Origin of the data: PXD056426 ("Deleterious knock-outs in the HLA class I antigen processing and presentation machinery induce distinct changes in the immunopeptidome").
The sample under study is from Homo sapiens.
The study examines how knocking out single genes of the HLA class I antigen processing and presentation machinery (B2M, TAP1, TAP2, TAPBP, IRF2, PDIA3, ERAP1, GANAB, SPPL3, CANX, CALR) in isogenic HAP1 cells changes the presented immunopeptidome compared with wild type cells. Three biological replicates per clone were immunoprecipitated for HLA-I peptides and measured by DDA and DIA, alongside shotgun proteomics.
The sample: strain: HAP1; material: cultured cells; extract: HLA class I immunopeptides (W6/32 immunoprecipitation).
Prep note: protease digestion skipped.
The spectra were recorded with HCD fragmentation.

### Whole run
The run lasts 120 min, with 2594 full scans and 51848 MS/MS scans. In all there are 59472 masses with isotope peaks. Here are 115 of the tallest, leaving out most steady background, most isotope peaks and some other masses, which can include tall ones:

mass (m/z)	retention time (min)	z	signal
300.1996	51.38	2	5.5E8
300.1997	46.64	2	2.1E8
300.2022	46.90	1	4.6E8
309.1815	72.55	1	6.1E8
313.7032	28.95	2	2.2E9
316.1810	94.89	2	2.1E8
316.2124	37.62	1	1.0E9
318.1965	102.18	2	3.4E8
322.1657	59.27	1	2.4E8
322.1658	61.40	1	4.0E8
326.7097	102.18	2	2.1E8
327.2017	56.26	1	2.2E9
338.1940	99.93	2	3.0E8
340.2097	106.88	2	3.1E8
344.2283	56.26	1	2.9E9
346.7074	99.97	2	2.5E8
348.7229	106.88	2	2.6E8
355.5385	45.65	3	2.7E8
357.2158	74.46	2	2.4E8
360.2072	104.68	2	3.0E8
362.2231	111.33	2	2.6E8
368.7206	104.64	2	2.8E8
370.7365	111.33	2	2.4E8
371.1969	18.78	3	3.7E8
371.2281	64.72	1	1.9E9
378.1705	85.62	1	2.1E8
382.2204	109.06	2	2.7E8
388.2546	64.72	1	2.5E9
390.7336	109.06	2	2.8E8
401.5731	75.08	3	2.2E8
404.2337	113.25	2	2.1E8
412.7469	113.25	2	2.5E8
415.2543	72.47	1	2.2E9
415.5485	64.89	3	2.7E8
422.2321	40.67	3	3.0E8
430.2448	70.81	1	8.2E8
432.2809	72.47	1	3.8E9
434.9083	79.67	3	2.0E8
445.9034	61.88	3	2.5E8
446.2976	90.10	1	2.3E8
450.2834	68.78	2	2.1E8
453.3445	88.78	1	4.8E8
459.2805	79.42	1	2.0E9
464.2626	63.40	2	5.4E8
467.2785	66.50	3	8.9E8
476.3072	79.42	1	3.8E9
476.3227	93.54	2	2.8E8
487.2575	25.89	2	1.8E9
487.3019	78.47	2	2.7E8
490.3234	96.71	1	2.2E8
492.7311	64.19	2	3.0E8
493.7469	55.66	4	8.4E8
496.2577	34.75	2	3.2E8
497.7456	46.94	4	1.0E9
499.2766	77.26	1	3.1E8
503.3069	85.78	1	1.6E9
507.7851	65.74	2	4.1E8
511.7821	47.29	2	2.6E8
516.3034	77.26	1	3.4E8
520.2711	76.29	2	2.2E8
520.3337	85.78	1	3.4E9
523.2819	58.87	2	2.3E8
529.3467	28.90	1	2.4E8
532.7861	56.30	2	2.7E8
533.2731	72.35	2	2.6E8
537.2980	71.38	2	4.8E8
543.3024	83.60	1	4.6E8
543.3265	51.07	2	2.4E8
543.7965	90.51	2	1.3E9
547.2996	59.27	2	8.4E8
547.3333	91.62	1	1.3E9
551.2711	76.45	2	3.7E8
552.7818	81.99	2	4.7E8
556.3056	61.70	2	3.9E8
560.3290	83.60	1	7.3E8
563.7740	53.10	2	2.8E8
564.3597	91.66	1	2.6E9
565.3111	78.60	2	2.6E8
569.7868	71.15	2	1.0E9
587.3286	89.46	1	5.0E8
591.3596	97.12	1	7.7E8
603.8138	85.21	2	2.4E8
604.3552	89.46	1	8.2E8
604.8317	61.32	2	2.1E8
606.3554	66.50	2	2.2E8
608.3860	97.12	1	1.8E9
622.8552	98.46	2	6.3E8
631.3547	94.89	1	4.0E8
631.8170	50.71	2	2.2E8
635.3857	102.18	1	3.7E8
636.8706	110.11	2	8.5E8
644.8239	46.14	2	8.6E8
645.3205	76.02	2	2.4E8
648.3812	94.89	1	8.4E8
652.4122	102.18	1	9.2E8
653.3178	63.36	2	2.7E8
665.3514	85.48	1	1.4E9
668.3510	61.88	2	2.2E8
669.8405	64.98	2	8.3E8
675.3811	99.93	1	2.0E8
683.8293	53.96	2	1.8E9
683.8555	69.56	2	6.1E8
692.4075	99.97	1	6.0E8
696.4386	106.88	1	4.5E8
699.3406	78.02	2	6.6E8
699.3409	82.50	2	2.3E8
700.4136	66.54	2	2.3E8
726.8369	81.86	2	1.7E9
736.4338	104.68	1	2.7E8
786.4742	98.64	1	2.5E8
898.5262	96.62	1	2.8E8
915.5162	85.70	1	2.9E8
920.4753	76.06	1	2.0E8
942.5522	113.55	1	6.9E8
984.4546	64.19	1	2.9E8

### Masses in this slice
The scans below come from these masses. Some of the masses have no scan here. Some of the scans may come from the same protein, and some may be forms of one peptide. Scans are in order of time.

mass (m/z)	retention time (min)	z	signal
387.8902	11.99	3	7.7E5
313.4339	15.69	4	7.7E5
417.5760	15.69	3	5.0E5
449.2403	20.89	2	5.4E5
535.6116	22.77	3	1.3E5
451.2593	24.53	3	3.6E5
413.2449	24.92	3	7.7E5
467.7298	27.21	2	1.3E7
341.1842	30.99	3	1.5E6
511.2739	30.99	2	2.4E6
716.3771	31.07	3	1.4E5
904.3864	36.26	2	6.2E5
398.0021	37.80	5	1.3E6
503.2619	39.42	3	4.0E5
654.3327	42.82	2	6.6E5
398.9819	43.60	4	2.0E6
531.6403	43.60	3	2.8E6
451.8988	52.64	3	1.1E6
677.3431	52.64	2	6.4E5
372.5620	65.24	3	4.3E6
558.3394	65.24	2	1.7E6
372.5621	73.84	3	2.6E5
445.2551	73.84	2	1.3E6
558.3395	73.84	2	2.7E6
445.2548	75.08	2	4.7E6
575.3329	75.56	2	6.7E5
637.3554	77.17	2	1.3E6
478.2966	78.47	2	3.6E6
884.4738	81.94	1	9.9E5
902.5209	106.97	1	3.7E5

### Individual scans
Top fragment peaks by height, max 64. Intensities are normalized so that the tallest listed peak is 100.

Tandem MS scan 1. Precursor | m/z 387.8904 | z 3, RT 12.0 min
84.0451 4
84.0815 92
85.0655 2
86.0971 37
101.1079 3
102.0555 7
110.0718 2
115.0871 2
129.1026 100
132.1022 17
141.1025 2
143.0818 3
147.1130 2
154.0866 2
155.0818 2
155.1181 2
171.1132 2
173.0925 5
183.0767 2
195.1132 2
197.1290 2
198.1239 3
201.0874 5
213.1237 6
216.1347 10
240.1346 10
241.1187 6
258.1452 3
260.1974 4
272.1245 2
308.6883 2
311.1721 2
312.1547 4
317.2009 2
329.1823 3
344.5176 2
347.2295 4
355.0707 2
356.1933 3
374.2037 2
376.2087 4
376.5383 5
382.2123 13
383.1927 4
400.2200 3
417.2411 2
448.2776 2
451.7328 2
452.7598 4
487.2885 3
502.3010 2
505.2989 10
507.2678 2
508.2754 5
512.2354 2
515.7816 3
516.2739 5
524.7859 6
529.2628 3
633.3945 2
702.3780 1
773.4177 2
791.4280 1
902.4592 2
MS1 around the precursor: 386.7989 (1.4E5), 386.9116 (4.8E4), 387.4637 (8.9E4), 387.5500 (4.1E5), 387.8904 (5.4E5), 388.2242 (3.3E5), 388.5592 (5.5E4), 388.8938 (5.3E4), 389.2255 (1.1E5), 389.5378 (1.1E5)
Explained peaks: 84.05 immonium E-H2O; 84.08 immonium K-NH3; 86.10 immonium L/I; 101.11 a1; 102.06 immonium E; 132.10 y1; 240.13 b2-H2O; 241.12 b2-NH3; 258.15 b2; 260.20 y2; 272.12 int(EAA); 308.69 y6-NH3^2; 311.17 b3-H2O; 312.15 b3-NH3; 317.20 y6^2; 329.18 b3; 347.23 y3; 374.20 int(KGTS); 382.21 parent-NH3^3; 383.19 b4-NH3; 400.22 b4; 417.24 y8^2; 448.28 y4; 451.73 b9^2; 452.76 y9^2; 487.29 y5-H2O; 505.30 y5; 507.27 b10-NH3^2; 508.28 y10-H2O^2; 512.24 b5-NH3; 515.78 b10^2; 529.26 b5; 633.39 y6; 902.46 b9
Rank 1: KEAAEKGTSKL (99%)

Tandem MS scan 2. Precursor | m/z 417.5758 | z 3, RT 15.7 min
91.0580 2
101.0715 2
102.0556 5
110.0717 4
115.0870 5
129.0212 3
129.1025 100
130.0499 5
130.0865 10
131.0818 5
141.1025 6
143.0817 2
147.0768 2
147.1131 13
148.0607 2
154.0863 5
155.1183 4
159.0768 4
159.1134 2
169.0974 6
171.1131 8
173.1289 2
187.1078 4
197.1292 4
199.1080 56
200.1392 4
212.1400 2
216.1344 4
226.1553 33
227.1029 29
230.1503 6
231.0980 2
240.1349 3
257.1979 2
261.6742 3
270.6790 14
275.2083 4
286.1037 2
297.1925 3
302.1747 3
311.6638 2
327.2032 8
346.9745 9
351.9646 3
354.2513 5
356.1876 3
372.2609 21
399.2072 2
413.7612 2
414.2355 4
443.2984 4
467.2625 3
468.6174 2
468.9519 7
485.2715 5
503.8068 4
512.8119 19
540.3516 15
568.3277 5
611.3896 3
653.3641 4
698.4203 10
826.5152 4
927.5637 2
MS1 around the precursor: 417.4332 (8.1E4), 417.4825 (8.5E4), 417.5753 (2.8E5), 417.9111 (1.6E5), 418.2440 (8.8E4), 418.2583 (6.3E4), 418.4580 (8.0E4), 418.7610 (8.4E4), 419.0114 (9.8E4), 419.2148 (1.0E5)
Explained peaks: 102.06 immonium E; 129.10 y1-H2O; 130.09 y1-NH3; 131.08 int(SA-CO); 141.10 int(AP-CO); 147.11 y1; 159.08 int(SA); 169.10 int(AP); 199.11 a2; 212.14 int(TK-H2O); 216.13 int(KS); 226.16 int(PK); 227.10 b2; 230.15 int(TK); 240.13 int(APA); 257.20 y2-H2O; 270.68 y5^2; 275.21 y2; 297.19 int(APK); 311.66 b6-H2O^2; 327.20 int(PTK); 354.25 y3-H2O; 356.19 b7^2; 372.26 y3; 413.76 y8^2; 414.24 int(PTKS); 443.30 y4; 485.27 int(PTKSA); 503.81 y10-H2O^2; 512.81 y10^2; 540.35 y5; 568.33 y11-H2O^2; 611.39 y6; 698.42 y7; 826.52 y8; 927.56 y9
Rank 1: PEPTKSAPAPKK (99%)

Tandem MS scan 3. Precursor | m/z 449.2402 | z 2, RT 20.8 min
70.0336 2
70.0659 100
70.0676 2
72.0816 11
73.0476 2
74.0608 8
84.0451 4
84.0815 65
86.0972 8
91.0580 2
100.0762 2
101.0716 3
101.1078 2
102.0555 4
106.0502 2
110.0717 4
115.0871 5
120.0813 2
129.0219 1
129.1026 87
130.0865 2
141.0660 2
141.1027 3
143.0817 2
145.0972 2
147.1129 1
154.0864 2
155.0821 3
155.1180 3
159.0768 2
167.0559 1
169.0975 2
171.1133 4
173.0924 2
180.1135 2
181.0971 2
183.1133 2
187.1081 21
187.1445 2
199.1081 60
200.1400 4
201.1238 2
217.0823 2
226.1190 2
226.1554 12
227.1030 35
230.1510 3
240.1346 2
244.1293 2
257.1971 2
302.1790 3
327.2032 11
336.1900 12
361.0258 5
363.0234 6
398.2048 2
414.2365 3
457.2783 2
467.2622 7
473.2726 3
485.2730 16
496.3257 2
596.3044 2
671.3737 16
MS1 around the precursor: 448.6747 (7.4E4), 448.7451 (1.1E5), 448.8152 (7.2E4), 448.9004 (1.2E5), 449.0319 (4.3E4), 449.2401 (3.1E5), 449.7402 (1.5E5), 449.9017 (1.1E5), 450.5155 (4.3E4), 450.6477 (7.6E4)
Explained peaks: 70.07 immonium P; 72.08 immonium V; 84.05 immonium E-H2O; 86.10 immonium L/I; 102.06 immonium E; 169.10 y2-H2O; 187.11 y2; 217.08 b2; 226.12 y3-H2O; 244.13 y3; 414.24 y5; 485.27 y6
Rank 1: SEPVAGLGPA (75%) or something else (25%)

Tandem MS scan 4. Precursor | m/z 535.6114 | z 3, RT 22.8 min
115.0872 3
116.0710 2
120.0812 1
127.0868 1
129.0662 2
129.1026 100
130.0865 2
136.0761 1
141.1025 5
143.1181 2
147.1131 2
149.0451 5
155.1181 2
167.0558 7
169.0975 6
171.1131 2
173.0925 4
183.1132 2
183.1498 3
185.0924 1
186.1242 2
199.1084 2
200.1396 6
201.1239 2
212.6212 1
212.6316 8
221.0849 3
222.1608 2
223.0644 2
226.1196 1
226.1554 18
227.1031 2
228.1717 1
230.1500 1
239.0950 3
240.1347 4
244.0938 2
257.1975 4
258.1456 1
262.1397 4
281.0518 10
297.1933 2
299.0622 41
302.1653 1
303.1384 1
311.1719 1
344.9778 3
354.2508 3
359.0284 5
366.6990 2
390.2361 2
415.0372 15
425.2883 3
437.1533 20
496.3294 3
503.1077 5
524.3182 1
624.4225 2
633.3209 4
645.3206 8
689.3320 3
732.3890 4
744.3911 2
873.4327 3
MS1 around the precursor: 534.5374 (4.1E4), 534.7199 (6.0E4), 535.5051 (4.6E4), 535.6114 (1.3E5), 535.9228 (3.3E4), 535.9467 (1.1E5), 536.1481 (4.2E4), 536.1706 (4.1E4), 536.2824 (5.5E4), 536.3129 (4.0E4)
Explained peaks: 228.17 b2; 257.20 a3; 262.14 y2; 366.70 y6^2; 390.24 y3; 633.32 y5; 645.32 b7; 689.33 y13^2; 732.39 y6; 744.39 b8; 873.43 b9
Rank 1: KVGGTSDVEVNEKKD (90%)

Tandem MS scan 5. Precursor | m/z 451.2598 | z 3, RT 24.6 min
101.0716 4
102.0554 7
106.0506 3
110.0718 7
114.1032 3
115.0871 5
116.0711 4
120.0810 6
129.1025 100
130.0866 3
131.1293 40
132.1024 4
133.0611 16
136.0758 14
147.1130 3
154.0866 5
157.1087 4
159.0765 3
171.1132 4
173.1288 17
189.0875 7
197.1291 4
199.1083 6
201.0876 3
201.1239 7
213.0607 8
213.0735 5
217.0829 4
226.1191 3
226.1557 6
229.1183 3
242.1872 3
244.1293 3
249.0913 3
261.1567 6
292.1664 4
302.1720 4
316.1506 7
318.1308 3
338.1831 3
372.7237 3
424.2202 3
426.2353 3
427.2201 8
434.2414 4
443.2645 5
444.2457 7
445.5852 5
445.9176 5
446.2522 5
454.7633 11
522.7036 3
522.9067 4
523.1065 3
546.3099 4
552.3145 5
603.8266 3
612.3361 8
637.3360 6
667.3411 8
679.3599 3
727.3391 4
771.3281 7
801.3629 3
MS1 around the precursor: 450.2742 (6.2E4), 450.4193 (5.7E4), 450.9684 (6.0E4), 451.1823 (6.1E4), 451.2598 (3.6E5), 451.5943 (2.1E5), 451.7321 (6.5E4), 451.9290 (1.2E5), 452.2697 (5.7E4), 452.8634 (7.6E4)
Explained peaks: 133.06 y1; 136.08 immonium Y; 199.11 b2-NH3; 244.13 y2-NH3; 261.16 y2; 316.15 int(SID); 424.22 y3; 426.24 b4-H2O; 427.22 b4-NH3; 444.25 b4; 445.59 parent-NH3^3; 445.92 parent-NH3^3 13C; 446.25 y7-NH3^2; 454.76 y7^2; 546.31 b9^2; 552.31 y4; 603.83 y10-NH3^2; 612.34 y10^2; 667.34 y5
Rank 1: KSIDLKDKYKN (99%)

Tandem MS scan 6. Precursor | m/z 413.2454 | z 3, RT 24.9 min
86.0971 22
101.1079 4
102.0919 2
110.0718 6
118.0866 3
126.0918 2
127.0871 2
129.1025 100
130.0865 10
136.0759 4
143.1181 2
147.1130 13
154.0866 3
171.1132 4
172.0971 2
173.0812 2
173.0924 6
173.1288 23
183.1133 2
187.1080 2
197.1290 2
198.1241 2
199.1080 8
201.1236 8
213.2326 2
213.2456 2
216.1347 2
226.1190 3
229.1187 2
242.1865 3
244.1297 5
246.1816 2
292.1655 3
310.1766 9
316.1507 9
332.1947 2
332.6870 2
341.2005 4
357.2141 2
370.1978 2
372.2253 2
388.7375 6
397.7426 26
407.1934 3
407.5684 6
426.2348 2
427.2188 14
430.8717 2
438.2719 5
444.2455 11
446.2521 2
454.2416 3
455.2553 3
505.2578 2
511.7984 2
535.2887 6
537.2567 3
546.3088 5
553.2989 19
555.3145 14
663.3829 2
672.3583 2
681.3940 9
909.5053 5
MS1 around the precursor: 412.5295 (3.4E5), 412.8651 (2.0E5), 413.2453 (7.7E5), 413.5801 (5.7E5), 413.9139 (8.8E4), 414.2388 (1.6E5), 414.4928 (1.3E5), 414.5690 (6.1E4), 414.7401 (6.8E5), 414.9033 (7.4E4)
Relative to scan 5, the neutral mass is about 114.04 Da lighter. The peaks in common include scan 5's b4 and b9^2. Shifted by that mass, divided by the ion's charge: that scan's y2 to 147.11 (y1 here), y3 to 310.18 (y2 here), y4 to 438.27 (y3 here), y5 to 553.30 (y4 here), y7^2 to 397.74 (y6^2 here).
Explained peaks: 86.10 immonium L/I; 101.11 a1; 129.10 y1-H2O; 130.09 y1-NH3; 136.08 immonium Y; 147.11 y1; 173.13 int(SI-CO); 183.11 int(SI-H2O); 198.12 b2-H2O; 199.11 b2-NH3; 201.12 int(SI); 216.13 b2; 229.12 int(ID); 242.19 int(LK); 244.13 int(KD); 292.17 y2-H2O; 310.18 y2; 316.15 int(SID); 332.19 y5-H2O^2; 332.69 y5-NH3^2; 341.20 y5^2; 357.21 int(DLK); 372.23 int(KDK); 388.74 y6-H2O^2; 397.74 y6^2; 407.19 int(DKY); 407.57 parent-NH3^3; 426.23 b4-H2O; 427.22 b4-NH3; 438.27 y3; 444.25 b4; 446.25 y7-H2O^2; 455.26 y7^2; 511.80 y8^2; 535.29 y4-H2O; 546.31 b9^2; 553.30 y4; 555.31 y9^2; 663.38 y5-H2O; 681.39 y5; 909.51 y7
Rank 1: KSIDLKDKYK (99%)

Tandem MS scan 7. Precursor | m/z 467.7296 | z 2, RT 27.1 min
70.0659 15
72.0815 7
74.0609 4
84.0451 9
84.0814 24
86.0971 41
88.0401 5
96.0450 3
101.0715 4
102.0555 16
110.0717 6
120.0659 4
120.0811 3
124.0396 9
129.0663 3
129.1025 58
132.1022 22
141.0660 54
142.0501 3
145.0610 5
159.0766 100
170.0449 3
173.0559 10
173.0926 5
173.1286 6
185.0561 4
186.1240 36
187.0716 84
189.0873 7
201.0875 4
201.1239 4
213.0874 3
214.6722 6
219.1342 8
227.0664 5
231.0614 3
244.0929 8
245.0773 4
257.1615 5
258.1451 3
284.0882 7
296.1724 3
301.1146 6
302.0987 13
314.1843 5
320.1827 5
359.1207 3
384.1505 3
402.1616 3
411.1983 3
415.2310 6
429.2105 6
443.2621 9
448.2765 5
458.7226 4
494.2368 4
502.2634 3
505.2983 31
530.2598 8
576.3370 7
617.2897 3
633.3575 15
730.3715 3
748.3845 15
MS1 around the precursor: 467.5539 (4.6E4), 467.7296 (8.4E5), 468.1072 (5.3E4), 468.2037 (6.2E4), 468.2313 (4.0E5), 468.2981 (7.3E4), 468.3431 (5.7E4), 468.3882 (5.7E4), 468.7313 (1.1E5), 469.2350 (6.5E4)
Explained peaks: 74.06 immonium T; 84.05 immonium E-H2O; 84.08 immonium K-NH3; 86.10 immonium L/I; 88.04 immonium D; 101.07 int(GA-CO); 102.06 immonium E; 129.07 int(GA); 132.10 y1; 145.06 int(DG-CO); 159.08 a2; 173.06 int(DG); 186.12 int(GK); 187.07 b2; 189.09 int(TS); 201.12 y2-H2O; 219.13 y2; 227.07 int(ED-H2O); 244.09 int(DGA); 245.08 int(ED); 257.16 int(AGK); 284.09 b3-H2O; 301.11 int(DGAG); 302.10 b3; 314.18 int(GAGK); 320.18 y3; 359.12 b4; 448.28 y4; 458.72 parent-H2O^2; 505.30 y5; 576.34 y6; 633.36 y7; 730.37 y8-H2O; 748.38 y8
Rank 1: GEDGAGKTSL (99%)

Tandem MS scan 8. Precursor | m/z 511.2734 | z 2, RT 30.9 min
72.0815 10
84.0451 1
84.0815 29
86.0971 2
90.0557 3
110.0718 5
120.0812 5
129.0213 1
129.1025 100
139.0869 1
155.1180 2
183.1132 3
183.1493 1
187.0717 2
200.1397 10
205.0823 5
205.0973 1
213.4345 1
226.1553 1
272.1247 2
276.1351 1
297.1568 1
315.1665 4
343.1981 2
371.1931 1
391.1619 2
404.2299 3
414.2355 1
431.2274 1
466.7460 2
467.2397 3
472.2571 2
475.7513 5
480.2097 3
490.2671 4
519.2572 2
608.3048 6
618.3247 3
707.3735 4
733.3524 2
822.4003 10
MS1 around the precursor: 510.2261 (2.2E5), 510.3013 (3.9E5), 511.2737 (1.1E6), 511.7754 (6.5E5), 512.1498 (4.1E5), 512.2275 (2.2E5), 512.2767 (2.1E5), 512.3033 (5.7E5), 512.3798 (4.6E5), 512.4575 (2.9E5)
Explained peaks: 72.08 immonium V; 84.08 immonium K-NH3; 90.06 y1; 120.08 immonium F; 183.11 b2-NH3; 187.07 y2-H2O; 200.14 b2; 205.08 y2; 276.14 int(FGA); 297.16 b3-H2O; 315.17 b3; 343.20 int(KDV); 391.16 int(FGAD); 404.23 int(KFGA); 414.24 b4; 466.75 b9^2; 467.24 y9-NH3^2; 475.75 y9^2; 480.21 y5; 490.27 int(DVKF); 608.30 y6; 707.37 y7; 822.40 y8
Rank 1: AKDVKFGADA (99%)

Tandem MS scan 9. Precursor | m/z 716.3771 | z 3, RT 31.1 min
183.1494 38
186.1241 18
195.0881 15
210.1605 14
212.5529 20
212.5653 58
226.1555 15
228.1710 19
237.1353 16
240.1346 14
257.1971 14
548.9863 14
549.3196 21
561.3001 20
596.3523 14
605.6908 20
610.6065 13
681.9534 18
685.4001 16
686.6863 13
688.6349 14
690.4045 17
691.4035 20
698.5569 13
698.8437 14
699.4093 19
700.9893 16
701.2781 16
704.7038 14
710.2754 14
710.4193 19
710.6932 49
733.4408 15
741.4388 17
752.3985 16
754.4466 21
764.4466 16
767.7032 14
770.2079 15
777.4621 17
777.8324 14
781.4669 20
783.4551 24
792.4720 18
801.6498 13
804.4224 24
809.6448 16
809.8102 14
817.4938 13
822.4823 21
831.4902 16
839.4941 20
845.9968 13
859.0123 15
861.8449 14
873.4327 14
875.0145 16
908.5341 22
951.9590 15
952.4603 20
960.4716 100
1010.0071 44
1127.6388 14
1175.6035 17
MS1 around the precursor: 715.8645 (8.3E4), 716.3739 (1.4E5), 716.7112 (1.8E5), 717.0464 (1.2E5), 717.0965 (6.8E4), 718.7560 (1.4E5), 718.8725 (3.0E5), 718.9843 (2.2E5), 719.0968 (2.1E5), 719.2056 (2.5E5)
Compared with scan 4, this peptide measures about 542.30 Da heavier. The peaks in common include scan 4's b2 and b9. Shifted by that mass, divided by the ion's charge: scan 4's y2 to 804.42 (y7 here), y5 to 1175.60 (y10 here), y13^2 to 960.47 (y18^2 here).
Explained peaks: 210.16 b2-H2O; 228.17 b2; 257.20 a3; 561.30 y5; 710.69 parent-NH3^3; 804.42 y7; 873.43 b9; 951.96 y18-NH3^2; 952.46 y18-NH3^2 13C; 960.47 y18^2; 1010.01 y19^2; 1175.60 y10
Rank 1: KVGGTSDVEVNEKKDRVTDA (90%)

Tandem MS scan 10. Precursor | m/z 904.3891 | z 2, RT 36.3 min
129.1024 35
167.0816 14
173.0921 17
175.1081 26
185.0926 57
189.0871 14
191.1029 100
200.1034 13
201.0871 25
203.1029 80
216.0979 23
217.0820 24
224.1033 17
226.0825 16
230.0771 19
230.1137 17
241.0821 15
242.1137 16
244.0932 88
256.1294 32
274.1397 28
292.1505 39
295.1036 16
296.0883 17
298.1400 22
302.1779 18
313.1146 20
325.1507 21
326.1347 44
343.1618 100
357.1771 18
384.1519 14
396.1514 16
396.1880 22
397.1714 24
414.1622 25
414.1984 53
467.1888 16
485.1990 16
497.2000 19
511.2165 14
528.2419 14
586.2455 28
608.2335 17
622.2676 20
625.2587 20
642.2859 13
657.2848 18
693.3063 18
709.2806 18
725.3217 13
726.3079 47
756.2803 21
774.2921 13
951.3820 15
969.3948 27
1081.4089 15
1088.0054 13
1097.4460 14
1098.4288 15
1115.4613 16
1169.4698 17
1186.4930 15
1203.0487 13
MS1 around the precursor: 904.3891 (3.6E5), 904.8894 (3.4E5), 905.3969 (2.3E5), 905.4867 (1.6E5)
Explained peaks: 173.09 y2-H2O; 175.11 int(TT-CO); 185.09 int(TT-H2O); 191.10 y2; 201.09 int(EA); 203.10 int(TT); 216.10 a2; 226.08 b2-H2O; 230.08 int(GDG); 244.09 b2; 274.14 y3-H2O; 292.15 y3; 325.15 b3-H2O; 326.13 b3-NH3; 343.16 b3; 396.19 b4-H2O; 397.17 b4-NH3; 414.20 b4; 511.22 b5-NH3; 528.24 b5; 622.27 y7; 625.26 b6-NH3; 642.29 b6; 693.31 y8; 725.32 b7-H2O; 726.31 b7-NH3; 969.39 b9-NH3; 1097.45 b10-H2O; 1098.43 b10-NH3; 1115.46 b10; 1169.47 b11-NH3; 1186.49 b11
Rank 1: QDVANNTNEEAGDGTTTA (99%)

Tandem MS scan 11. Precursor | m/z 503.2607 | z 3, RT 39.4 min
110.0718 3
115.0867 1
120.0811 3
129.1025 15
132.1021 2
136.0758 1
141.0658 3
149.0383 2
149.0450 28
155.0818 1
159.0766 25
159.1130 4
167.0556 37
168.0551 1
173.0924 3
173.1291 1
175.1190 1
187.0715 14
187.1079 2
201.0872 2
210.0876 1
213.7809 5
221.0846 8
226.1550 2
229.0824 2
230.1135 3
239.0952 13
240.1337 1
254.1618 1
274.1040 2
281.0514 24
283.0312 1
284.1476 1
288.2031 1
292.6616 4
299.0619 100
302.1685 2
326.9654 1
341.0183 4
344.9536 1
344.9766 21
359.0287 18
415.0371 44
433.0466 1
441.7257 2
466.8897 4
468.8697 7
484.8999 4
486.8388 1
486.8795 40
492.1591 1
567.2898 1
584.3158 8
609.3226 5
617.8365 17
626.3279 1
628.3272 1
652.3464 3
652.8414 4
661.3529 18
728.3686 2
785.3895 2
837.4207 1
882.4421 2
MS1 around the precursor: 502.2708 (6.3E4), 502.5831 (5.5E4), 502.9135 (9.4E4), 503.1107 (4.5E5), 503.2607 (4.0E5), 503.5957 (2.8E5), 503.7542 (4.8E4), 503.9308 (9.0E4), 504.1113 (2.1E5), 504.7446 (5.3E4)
Explained peaks: 159.08 a2; 187.07 b2; 230.11 y2; 274.10 b3; 284.15 y5-NH3^2; 292.66 y5^2; 441.73 y9^2; 567.29 y5-NH3; 584.32 y5; 609.32 y12-NH3^2; 617.84 y12^2; 626.33 b6; 652.35 y13-H2O^2; 652.84 y13-NH3^2; 661.35 y13^2; 728.37 y7; 785.39 y8; 837.42 b9; 882.44 y9
Rank 1: DASPRVPGGSPRTPN (99%)

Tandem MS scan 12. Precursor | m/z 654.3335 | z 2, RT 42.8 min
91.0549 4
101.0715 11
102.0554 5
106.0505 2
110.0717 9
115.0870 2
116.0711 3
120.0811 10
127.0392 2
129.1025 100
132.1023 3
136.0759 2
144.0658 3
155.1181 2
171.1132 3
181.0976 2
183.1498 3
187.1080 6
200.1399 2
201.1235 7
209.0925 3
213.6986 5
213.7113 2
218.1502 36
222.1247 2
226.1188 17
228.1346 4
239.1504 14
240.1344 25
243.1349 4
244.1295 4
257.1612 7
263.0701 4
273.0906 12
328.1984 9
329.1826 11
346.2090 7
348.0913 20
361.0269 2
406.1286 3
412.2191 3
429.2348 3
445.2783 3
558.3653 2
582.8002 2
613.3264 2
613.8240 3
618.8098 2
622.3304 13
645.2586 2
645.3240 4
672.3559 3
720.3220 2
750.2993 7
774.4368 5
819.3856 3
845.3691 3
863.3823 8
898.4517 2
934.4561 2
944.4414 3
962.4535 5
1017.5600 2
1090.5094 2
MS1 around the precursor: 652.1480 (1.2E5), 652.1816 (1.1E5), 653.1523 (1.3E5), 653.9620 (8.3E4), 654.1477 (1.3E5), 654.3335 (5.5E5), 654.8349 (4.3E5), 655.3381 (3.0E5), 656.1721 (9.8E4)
Explained peaks: 101.07 immonium Q; 102.06 immonium E; 116.07 a1; 144.07 b1; 200.14 y2-H2O; 201.12 y2-NH3; 218.15 y2; 273.09 b2-H2O; 328.20 y3-H2O; 329.18 y3-NH3; 346.21 y3; 406.13 b3; 429.23 int(SELV); 445.28 y4; 558.37 y5; 582.80 y10^2; 622.33 parent-CH4SO^2; 645.32 parent-H2O^2; 750.30 b6; 774.44 y7; 845.37 b7-H2O; 863.38 b7; 898.45 b8-CH4SO; 934.46 a8; 944.44 b8-H2O; 962.45 b8; 1017.56 y9; 1090.51 b9
Rank 1: (ac)-TM(ox)DKSELVQKA (99%)

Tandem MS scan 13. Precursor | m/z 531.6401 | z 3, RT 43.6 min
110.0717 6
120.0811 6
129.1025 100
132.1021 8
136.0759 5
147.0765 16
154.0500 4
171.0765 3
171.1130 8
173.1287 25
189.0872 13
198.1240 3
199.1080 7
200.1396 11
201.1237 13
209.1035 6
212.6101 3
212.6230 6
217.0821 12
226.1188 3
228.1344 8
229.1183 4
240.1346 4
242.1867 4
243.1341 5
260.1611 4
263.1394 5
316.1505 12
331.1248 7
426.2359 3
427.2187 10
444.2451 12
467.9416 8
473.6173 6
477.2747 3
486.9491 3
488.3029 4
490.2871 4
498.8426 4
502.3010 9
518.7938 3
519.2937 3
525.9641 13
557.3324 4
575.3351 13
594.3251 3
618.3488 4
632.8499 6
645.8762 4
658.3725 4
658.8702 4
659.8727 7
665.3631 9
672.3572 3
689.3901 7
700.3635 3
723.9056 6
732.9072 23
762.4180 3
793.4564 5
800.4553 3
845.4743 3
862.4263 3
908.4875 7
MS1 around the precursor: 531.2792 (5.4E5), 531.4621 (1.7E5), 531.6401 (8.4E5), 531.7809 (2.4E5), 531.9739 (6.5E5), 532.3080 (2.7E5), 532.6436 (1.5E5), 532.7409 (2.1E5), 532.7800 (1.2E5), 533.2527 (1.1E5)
Against scan 5, the neutral mass is about 241.14 Da heavier. Recurring here: that scan's b4. Shifted by that mass, divided by the ion's charge: that scan's y2 to 502.30 (y5 here), y3 to 665.36 (y6 here), y4 to 793.46 (y7 here), y5 to 908.49 (y8 here), y7^2 to 575.34 (y10^2 here).
Explained peaks: 136.08 immonium Y; 147.08 y2; 198.12 b2-H2O; 199.11 b2-NH3; 260.16 y3; 316.15 int(SID); 426.24 b4-H2O; 427.22 b4-NH3; 444.25 b4; 502.30 y5; 518.79 y9^2; 519.29 int(YKNI); 525.96 parent-NH3^3; 557.33 b5; 575.34 y10^2; 632.85 y11^2; 658.37 b11-H2O^2; 658.87 b11-NH3^2; 665.36 y6; 689.39 y12^2; 732.91 y13^2; 793.46 y7; 800.46 b7; 908.49 y8
Rank 1: KSIDLKDKYKNIGA (99%)

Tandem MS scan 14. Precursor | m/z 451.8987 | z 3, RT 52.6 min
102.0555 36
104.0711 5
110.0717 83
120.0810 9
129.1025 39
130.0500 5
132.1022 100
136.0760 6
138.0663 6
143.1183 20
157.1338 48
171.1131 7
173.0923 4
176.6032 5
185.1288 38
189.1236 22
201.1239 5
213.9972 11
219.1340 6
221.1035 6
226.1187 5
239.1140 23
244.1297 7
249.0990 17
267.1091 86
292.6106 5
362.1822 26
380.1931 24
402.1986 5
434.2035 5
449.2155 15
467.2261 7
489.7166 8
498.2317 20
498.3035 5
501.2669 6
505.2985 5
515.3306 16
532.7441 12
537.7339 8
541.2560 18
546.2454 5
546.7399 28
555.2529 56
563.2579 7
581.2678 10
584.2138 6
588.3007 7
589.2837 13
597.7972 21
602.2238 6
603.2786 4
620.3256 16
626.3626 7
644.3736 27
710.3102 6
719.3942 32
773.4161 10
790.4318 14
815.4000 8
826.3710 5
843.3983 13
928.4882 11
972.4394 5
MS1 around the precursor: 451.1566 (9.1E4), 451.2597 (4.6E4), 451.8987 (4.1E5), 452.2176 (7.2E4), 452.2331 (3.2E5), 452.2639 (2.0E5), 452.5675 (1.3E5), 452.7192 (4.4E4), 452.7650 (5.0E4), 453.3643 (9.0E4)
Explained peaks: 102.06 immonium E; 110.07 immonium H; 132.10 y1; 201.12 int(LS); 239.11 a2; 249.10 b2-H2O; 267.11 b2; 362.18 b3-H2O; 380.19 b3; 449.22 b4-H2O; 467.23 b4; 489.72 b8-NH3^2; 498.23 b8^2; 498.30 y4-NH3; 515.33 y4; 546.25 b9-H2O^2; 546.74 b9-NH3^2; 555.25 b9^2; 563.26 b5-H2O; 581.27 b5; 603.28 b10-NH3^2; 626.36 y5-H2O; 644.37 y5; 710.31 b6; 773.42 y6
Rank 1: HELSNEERNLL (99%)

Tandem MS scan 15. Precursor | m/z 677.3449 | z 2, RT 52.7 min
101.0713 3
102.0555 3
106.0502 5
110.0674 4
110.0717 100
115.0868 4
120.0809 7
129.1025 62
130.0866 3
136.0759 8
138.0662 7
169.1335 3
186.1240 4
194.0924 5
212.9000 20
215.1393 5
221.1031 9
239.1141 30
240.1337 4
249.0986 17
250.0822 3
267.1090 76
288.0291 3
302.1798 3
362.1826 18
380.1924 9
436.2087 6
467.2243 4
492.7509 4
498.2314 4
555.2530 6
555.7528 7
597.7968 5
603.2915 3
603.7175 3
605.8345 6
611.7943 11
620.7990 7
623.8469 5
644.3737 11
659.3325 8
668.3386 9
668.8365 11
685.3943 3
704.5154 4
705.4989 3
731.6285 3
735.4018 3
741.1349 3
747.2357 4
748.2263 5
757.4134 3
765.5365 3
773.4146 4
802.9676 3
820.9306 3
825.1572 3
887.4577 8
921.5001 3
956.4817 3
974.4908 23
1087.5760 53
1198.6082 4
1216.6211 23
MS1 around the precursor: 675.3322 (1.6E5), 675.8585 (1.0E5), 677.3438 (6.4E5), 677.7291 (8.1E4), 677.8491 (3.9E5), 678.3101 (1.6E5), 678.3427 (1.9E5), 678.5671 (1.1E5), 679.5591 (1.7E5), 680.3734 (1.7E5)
Same neutral mass as scan 14, at another charge and at about the same time. Shared peaks include scan 14's b2, b3, b4, b8^2, b9^2, y5 and y6.
Explained peaks: 102.06 immonium E; 110.07 immonium H; 239.11 a2; 249.10 b2-H2O; 267.11 b2; 362.18 b3-H2O; 380.19 b3; 467.22 b4; 498.23 b8^2; 555.25 b9^2; 555.75 b9^2 13C; 611.79 b10^2; 644.37 y5; 668.34 parent-H2O^2; 668.84 parent-H2O^2 13C; 773.41 y6; 887.46 y7; 956.48 y8-H2O; 974.49 y8; 1087.58 y9; 1198.61 y10-H2O; 1216.62 y10
Rank 1: HELSNEERNLL (99%)

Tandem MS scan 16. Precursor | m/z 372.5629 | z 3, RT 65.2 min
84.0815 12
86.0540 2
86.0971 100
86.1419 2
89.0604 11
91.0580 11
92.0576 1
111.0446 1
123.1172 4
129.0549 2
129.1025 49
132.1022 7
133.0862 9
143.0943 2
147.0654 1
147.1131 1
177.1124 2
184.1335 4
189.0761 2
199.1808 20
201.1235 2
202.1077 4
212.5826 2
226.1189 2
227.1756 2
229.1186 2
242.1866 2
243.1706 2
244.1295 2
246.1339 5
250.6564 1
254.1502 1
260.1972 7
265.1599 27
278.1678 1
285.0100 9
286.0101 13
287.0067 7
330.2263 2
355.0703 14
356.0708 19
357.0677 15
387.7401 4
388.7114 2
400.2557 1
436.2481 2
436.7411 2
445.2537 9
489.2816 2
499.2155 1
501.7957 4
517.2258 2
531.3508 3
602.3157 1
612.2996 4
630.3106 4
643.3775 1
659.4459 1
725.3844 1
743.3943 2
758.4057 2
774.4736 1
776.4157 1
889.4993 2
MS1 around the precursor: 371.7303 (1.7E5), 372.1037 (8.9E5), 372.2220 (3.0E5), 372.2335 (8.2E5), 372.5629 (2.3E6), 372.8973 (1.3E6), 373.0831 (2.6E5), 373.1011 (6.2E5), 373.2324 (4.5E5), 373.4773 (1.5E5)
Explained peaks: 84.08 immonium K-NH3; 86.10 immonium L/I; 132.10 y1; 199.18 a2; 227.18 b2; 242.19 y2-H2O; 243.17 y2-NH3; 260.20 y2; 330.23 y6^2; 387.74 y7^2; 400.26 int(KGTI); 436.25 y8-H2O^2; 436.74 y8-NH3^2; 445.25 y8^2; 501.80 y9^2; 531.35 y5; 659.45 y6; 725.38 b7-H2O; 743.39 b7; 774.47 y7; 889.50 y8
Rank 1: LIDDKGTIKL (99%)

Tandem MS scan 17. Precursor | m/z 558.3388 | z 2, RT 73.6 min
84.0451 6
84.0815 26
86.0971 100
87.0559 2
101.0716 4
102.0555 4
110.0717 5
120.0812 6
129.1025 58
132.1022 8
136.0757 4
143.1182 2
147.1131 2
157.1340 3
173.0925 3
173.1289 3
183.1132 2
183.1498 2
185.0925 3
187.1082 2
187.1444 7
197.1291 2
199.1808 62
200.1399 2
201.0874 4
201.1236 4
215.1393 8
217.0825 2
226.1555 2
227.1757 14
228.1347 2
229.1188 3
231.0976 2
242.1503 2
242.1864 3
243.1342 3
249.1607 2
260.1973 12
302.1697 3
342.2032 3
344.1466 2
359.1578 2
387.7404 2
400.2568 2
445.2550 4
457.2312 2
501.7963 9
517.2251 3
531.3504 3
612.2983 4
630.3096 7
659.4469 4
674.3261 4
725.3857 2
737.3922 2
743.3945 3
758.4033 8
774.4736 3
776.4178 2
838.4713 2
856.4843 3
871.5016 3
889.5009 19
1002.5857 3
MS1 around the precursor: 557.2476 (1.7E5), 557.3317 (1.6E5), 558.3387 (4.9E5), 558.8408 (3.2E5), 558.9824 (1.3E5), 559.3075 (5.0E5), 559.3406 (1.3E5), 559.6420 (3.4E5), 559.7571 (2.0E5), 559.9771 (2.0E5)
Same neutral mass as scan 16, in a different charge state, but 8 min later. The peaks in common include that scan's y2, y5, y6, y7, y7^2, y8, y8^2 and y9^2.
Explained peaks: 84.08 immonium K-NH3; 86.10 immonium L/I; 132.10 y1; 187.14 int(TI-CO); 197.13 int(TI-H2O); 199.18 a2; 201.12 int(ID-CO); 215.14 int(TI); 227.18 b2; 229.12 int(ID); 242.19 y2-H2O; 260.20 y2; 342.20 b3; 344.15 int(IDD); 359.16 int(DDK); 387.74 y7^2; 400.26 int(KGTI); 445.26 y8^2; 457.23 b4; 501.80 y9^2; 531.35 y5; 659.45 y6; 725.39 b7-H2O; 743.39 b7; 774.47 y7; 838.47 b8-H2O; 856.48 b8; 889.50 y8; 1002.59 y9
Rank 1: LIDDKGTIKL (99%)

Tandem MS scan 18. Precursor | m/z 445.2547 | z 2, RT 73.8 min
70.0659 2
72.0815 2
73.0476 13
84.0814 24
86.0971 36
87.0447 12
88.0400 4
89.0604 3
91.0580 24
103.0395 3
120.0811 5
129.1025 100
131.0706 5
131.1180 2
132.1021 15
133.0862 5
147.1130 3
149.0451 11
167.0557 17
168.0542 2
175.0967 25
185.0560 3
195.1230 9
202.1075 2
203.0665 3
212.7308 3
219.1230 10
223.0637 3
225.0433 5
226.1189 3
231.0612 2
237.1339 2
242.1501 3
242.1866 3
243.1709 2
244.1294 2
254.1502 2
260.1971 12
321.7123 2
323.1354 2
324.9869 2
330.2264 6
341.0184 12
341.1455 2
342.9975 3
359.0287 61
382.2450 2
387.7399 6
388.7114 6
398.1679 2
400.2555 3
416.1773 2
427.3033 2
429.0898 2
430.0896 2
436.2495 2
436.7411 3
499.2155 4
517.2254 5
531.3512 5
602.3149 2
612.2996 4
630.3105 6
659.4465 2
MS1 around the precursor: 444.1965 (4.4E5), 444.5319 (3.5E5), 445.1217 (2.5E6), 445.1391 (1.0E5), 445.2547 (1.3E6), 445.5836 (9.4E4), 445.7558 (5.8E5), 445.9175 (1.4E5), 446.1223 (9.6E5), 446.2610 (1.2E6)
Compared with scan 17, this peptide measures about 226.17 Da lighter. Shared peaks include scan 17's y1, y2, y5, y6 and y7^2. Moved by the same mass: that scan's b4 to 231.06 (b2 here), b7 to 517.23 (b5 here), b8 to 630.31 (b6 here).
Explained peaks: 84.08 immonium K-NH3; 86.10 immonium L/I; 88.04 a1; 132.10 y1; 203.07 a2; 231.06 b2; 242.19 y2-H2O; 243.17 y2-NH3; 260.20 y2; 321.71 y6-NH3^2; 330.23 y6^2; 341.15 b3-H2O; 387.74 y7^2; 398.17 b4-H2O; 400.26 int(KGTI); 416.18 b4; 436.25 parent-H2O^2; 436.74 parent-NH3^2; 499.22 b5-H2O; 517.23 b5; 531.35 y5; 602.31 a6; 612.30 b6-H2O; 630.31 b6; 659.45 y6
Rank 1: DDKGTIKL (99%)

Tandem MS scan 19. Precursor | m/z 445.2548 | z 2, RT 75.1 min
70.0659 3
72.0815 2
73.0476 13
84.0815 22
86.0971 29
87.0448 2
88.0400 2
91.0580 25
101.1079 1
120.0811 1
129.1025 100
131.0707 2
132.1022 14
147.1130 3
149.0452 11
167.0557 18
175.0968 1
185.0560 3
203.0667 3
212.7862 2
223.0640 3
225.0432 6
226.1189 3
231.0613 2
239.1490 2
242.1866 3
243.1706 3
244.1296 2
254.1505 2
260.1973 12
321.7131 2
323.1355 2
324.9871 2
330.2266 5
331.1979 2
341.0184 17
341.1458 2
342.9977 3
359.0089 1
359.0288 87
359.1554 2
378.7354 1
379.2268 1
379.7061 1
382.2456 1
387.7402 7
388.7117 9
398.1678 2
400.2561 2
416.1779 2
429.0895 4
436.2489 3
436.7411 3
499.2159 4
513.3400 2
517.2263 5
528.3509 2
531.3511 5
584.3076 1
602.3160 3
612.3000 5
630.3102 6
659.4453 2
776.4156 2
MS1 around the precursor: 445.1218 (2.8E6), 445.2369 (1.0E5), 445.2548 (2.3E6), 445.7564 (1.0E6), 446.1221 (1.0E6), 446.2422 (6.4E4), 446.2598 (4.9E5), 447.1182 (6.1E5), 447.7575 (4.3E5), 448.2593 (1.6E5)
Same precursor as scan 18. Recurring here: that scan's b5, b6, y1, y2, y5, y6, y6^2 and y7^2.
Explained peaks: 84.08 immonium K-NH3; 86.10 immonium L/I; 88.04 a1; 101.11 immonium K; 132.10 y1; 203.07 a2; 231.06 b2; 242.19 y2-H2O; 243.17 y2-NH3; 260.20 y2; 321.71 y6-NH3^2; 330.23 y6^2; 341.15 b3-H2O; 359.16 b3; 378.74 y7-H2O^2; 379.23 y7-NH3^2; 379.71 b7^2; 387.74 y7^2; 398.17 b4-H2O; 400.26 int(KGTI); 416.18 b4; 436.25 parent-H2O^2; 436.74 parent-NH3^2; 499.22 b5-H2O; 513.34 y5-H2O; 517.23 b5; 531.35 y5; 602.32 a6; 612.30 b6-H2O; 630.31 b6; 659.45 y6
Rank 1: DDKGTIKL (99%)

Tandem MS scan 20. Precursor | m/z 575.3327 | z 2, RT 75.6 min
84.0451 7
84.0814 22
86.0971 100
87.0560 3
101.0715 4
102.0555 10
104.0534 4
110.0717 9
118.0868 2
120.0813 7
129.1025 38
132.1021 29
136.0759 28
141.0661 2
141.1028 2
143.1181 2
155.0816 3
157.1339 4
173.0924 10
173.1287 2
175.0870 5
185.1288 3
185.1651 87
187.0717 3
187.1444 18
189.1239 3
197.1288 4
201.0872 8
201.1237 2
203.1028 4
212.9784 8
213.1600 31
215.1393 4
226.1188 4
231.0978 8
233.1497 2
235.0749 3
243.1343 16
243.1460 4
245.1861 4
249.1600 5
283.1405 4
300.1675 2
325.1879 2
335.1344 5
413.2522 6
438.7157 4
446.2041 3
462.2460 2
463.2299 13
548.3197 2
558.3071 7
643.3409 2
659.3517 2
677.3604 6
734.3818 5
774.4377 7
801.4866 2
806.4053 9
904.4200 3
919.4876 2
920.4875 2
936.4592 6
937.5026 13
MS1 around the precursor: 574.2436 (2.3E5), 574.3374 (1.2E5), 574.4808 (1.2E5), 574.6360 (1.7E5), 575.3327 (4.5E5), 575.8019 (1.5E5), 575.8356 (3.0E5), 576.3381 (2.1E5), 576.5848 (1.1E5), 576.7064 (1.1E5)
Explained peaks: 84.05 immonium E-H2O; 84.08 immonium K-NH3; 86.10 immonium L/I; 87.06 immonium N; 102.06 immonium E; 132.10 y1; 136.08 immonium Y; 185.17 a2; 187.14 int(IT-CO); 197.13 int(IT-H2O); 203.10 int(TE-CO); 213.16 b2; 215.14 int(IT); 231.10 int(TE); 243.13 y2-H2O; 243.15 int(NK); 300.17 int(GNK); 335.13 int(YGN); 413.25 int(GNKI); 463.23 int(YGNK); 774.44 y7; 919.49 y8-H2O; 920.49 y8-NH3; 937.50 y8
Rank 1: VLYGNKITEL (45%) or VLYGNKITEI (45%)
These differ only by I and L, which have the same mass.

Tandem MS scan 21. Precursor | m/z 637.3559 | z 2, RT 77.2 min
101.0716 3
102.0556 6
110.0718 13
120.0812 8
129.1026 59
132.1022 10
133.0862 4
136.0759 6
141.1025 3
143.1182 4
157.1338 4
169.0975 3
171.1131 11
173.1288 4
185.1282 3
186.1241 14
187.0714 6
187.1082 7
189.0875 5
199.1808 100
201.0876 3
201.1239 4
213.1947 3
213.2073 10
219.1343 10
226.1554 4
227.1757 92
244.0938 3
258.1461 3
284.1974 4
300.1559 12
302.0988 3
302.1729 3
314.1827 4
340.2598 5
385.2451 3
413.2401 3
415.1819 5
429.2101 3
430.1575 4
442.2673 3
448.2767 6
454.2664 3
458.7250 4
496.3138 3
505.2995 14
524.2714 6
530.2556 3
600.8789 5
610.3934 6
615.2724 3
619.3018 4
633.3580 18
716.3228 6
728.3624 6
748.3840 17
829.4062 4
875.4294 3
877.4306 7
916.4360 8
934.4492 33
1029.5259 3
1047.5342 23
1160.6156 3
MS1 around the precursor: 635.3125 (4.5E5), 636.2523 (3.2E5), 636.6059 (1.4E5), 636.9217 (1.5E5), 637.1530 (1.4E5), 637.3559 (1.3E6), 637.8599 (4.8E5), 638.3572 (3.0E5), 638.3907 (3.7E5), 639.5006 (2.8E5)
Relative to scan 7, this peptide measures about 339.25 Da heavier. Recurring here: that scan's y1, y2, y4, y5, y7 and y8.
Explained peaks: 102.06 immonium E; 132.10 y1; 143.12 int(LG-CO); 171.11 int(LG); 186.12 int(GK); 187.07 int(GE); 189.09 int(TS); 199.18 a2; 201.12 y2-H2O; 219.13 y2; 227.18 b2; 244.09 int(DGA); 284.20 int(LLG); 300.16 int(LGE); 302.10 int(GED); 302.17 y3-H2O; 314.18 int(GAGK); 340.26 b3; 413.24 int(LLGE); 415.18 int(LGED); 448.28 y4; 458.73 y10-H2O^2; 505.30 y5; 524.27 y11^2; 633.36 y7; 748.38 y8; 877.43 y9; 916.44 y10-H2O; 934.45 y10; 1029.53 y11-H2O; 1047.53 y11; 1160.62 y12
Rank 1: LLLGEDGAGKTSL (99%)

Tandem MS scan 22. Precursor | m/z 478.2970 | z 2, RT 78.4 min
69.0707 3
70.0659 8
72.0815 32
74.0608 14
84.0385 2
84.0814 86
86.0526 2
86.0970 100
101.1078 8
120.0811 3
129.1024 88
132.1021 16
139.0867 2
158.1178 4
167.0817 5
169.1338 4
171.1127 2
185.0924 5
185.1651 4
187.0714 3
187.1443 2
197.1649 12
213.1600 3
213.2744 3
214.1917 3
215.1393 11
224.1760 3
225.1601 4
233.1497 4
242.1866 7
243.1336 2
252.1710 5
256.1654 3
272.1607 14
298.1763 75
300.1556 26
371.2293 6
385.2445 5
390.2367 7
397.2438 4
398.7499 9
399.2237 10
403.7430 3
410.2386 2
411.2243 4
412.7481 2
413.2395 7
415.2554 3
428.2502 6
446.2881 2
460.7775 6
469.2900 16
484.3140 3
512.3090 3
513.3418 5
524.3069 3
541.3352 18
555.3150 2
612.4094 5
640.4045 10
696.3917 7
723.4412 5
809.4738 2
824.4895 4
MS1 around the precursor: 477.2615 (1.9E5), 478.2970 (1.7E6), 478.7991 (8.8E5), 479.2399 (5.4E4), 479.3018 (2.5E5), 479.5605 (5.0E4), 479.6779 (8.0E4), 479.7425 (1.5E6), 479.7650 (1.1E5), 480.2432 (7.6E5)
Explained peaks: 70.07 immonium P; 72.08 immonium V; 74.06 a1; 86.10 immonium L/I; 132.10 y1; 185.17 int(VL-CO); 187.14 a2; 213.16 int(VL); 215.14 b2; 243.13 y2-NH3; 298.18 b3-H2O; 397.24 b4-H2O; 410.24 y4-H2O; 411.22 y4-NH3; 415.26 b4; 428.25 y4; 469.29 parent-H2O^2; 524.31 y5-NH3; 541.34 y5; 640.40 y6; 723.44 y7-H2O; 824.49 b8
Rank 1: TITVLPAQL (95%)

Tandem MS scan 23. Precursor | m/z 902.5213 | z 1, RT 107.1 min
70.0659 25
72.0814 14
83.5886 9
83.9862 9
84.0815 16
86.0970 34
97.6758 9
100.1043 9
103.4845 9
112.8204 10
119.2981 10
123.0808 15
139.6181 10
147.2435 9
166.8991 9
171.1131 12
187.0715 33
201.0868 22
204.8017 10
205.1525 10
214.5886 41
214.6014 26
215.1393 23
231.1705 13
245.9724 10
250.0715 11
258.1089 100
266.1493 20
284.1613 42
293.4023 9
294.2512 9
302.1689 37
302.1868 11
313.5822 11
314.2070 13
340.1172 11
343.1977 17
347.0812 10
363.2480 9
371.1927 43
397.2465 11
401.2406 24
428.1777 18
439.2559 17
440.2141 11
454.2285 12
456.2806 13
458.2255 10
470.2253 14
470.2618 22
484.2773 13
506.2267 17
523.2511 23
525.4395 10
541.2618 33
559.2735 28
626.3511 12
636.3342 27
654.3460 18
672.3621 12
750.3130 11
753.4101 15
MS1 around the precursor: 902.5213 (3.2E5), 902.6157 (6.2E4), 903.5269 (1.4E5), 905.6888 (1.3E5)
Explained peaks: 72.08 immonium V; 86.10 immonium L/I; 187.07 b2; 231.17 y2; 258.11 b3; 284.16 int(LST-H2O); 302.17 int(LST); 314.21 int(TLV); 343.20 a4; 371.19 b4; 401.24 int(STLV); 440.21 b5-H2O; 458.23 b5; 541.26 b6-H2O; 559.27 b6; 654.35 b7-H2O; 672.36 b7; 753.41 b8-H2O
Rank 1: GEALSTLVL (95%)

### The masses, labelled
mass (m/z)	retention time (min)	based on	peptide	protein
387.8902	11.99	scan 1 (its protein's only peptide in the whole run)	KEAAEKGTSKL	CDC42EP4 (rests on one peptide)
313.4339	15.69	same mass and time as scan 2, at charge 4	PEPTKSAPAPKK	H2BC5
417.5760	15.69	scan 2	PEPTKSAPAPKK	H2BC5
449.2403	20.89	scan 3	SEPVAGLGPA (uncertain)	-
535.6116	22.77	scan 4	KVGGTSDVEVNEKKD	HSPD1
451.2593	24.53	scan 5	KSIDLKDKYKN	HSPD1
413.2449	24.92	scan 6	KSIDLKDKYK	HSPD1
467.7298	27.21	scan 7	GEDGAGKTSL	DYNC1LI1
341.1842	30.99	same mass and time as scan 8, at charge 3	AKDVKFGADA	HSPD1
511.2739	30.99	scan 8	AKDVKFGADA	HSPD1
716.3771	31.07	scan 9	KVGGTSDVEVNEKKDRVTDA	HSPD1
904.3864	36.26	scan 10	QDVANNTNEEAGDGTTTA	HSPD1
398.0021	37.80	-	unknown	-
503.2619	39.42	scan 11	DASPRVPGGSPRTPN	DYNC1LI1
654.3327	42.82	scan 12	(ac)-TM(ox)DKSELVQKA	YWHAB
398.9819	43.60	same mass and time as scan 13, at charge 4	KSIDLKDKYKNIGA	HSPD1
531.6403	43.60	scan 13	KSIDLKDKYKNIGA	HSPD1
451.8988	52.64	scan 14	HELSNEERNLL	YWHAB
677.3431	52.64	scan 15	HELSNEERNLL	YWHAB
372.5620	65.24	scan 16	LIDDKGTIKL	CDK1
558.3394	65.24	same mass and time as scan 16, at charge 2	LIDDKGTIKL	CDK1
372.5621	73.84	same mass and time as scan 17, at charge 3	LIDDKGTIKL	CDK1
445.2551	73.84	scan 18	DDKGTIKL	CDK1
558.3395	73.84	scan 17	LIDDKGTIKL	CDK1
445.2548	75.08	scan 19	DDKGTIKL	CDK1
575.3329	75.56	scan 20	VLYGNKITEL (I or L uncertain)	SLIT2 (or a close relative)
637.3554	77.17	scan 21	LLLGEDGAGKTSL	DYNC1LI1
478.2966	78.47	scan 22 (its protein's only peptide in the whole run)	TITVLPAQL	ZHX2 (rests on one peptide)
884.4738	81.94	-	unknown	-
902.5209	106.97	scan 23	GEALSTLVL	HSPD1

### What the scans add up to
- Scans 4, 5, 6, 8, 9, 10, 13 and 23: 8 peptides of 60 kDa heat shock protein, mitochondrial (HSPD1, P10809). These scans cover residues 27-36, 82-95, 99-116, 280-288 and 405-424 of its 573 residues.
- Scans 7, 11 and 21: 3 peptides of Cytoplasmic dynein 1 light intermediate chain 1 (DYNC1LI1, Q9Y6G9). These scans cover residues 71-83 and 396-410 of its 523 residues.
- Scans 12, 14 and 15: 2 peptides of 14-3-3 protein beta/alpha (YWHAB, P31946). These scans cover residues 2-12 and 36-46 of its 246 residues.
- Scans 16, 17, 18 and 19: 2 peptides of Cyclin-dependent kinase 1 (CDK1, P06493). These scans cover residues 135-144 of its 297 residues.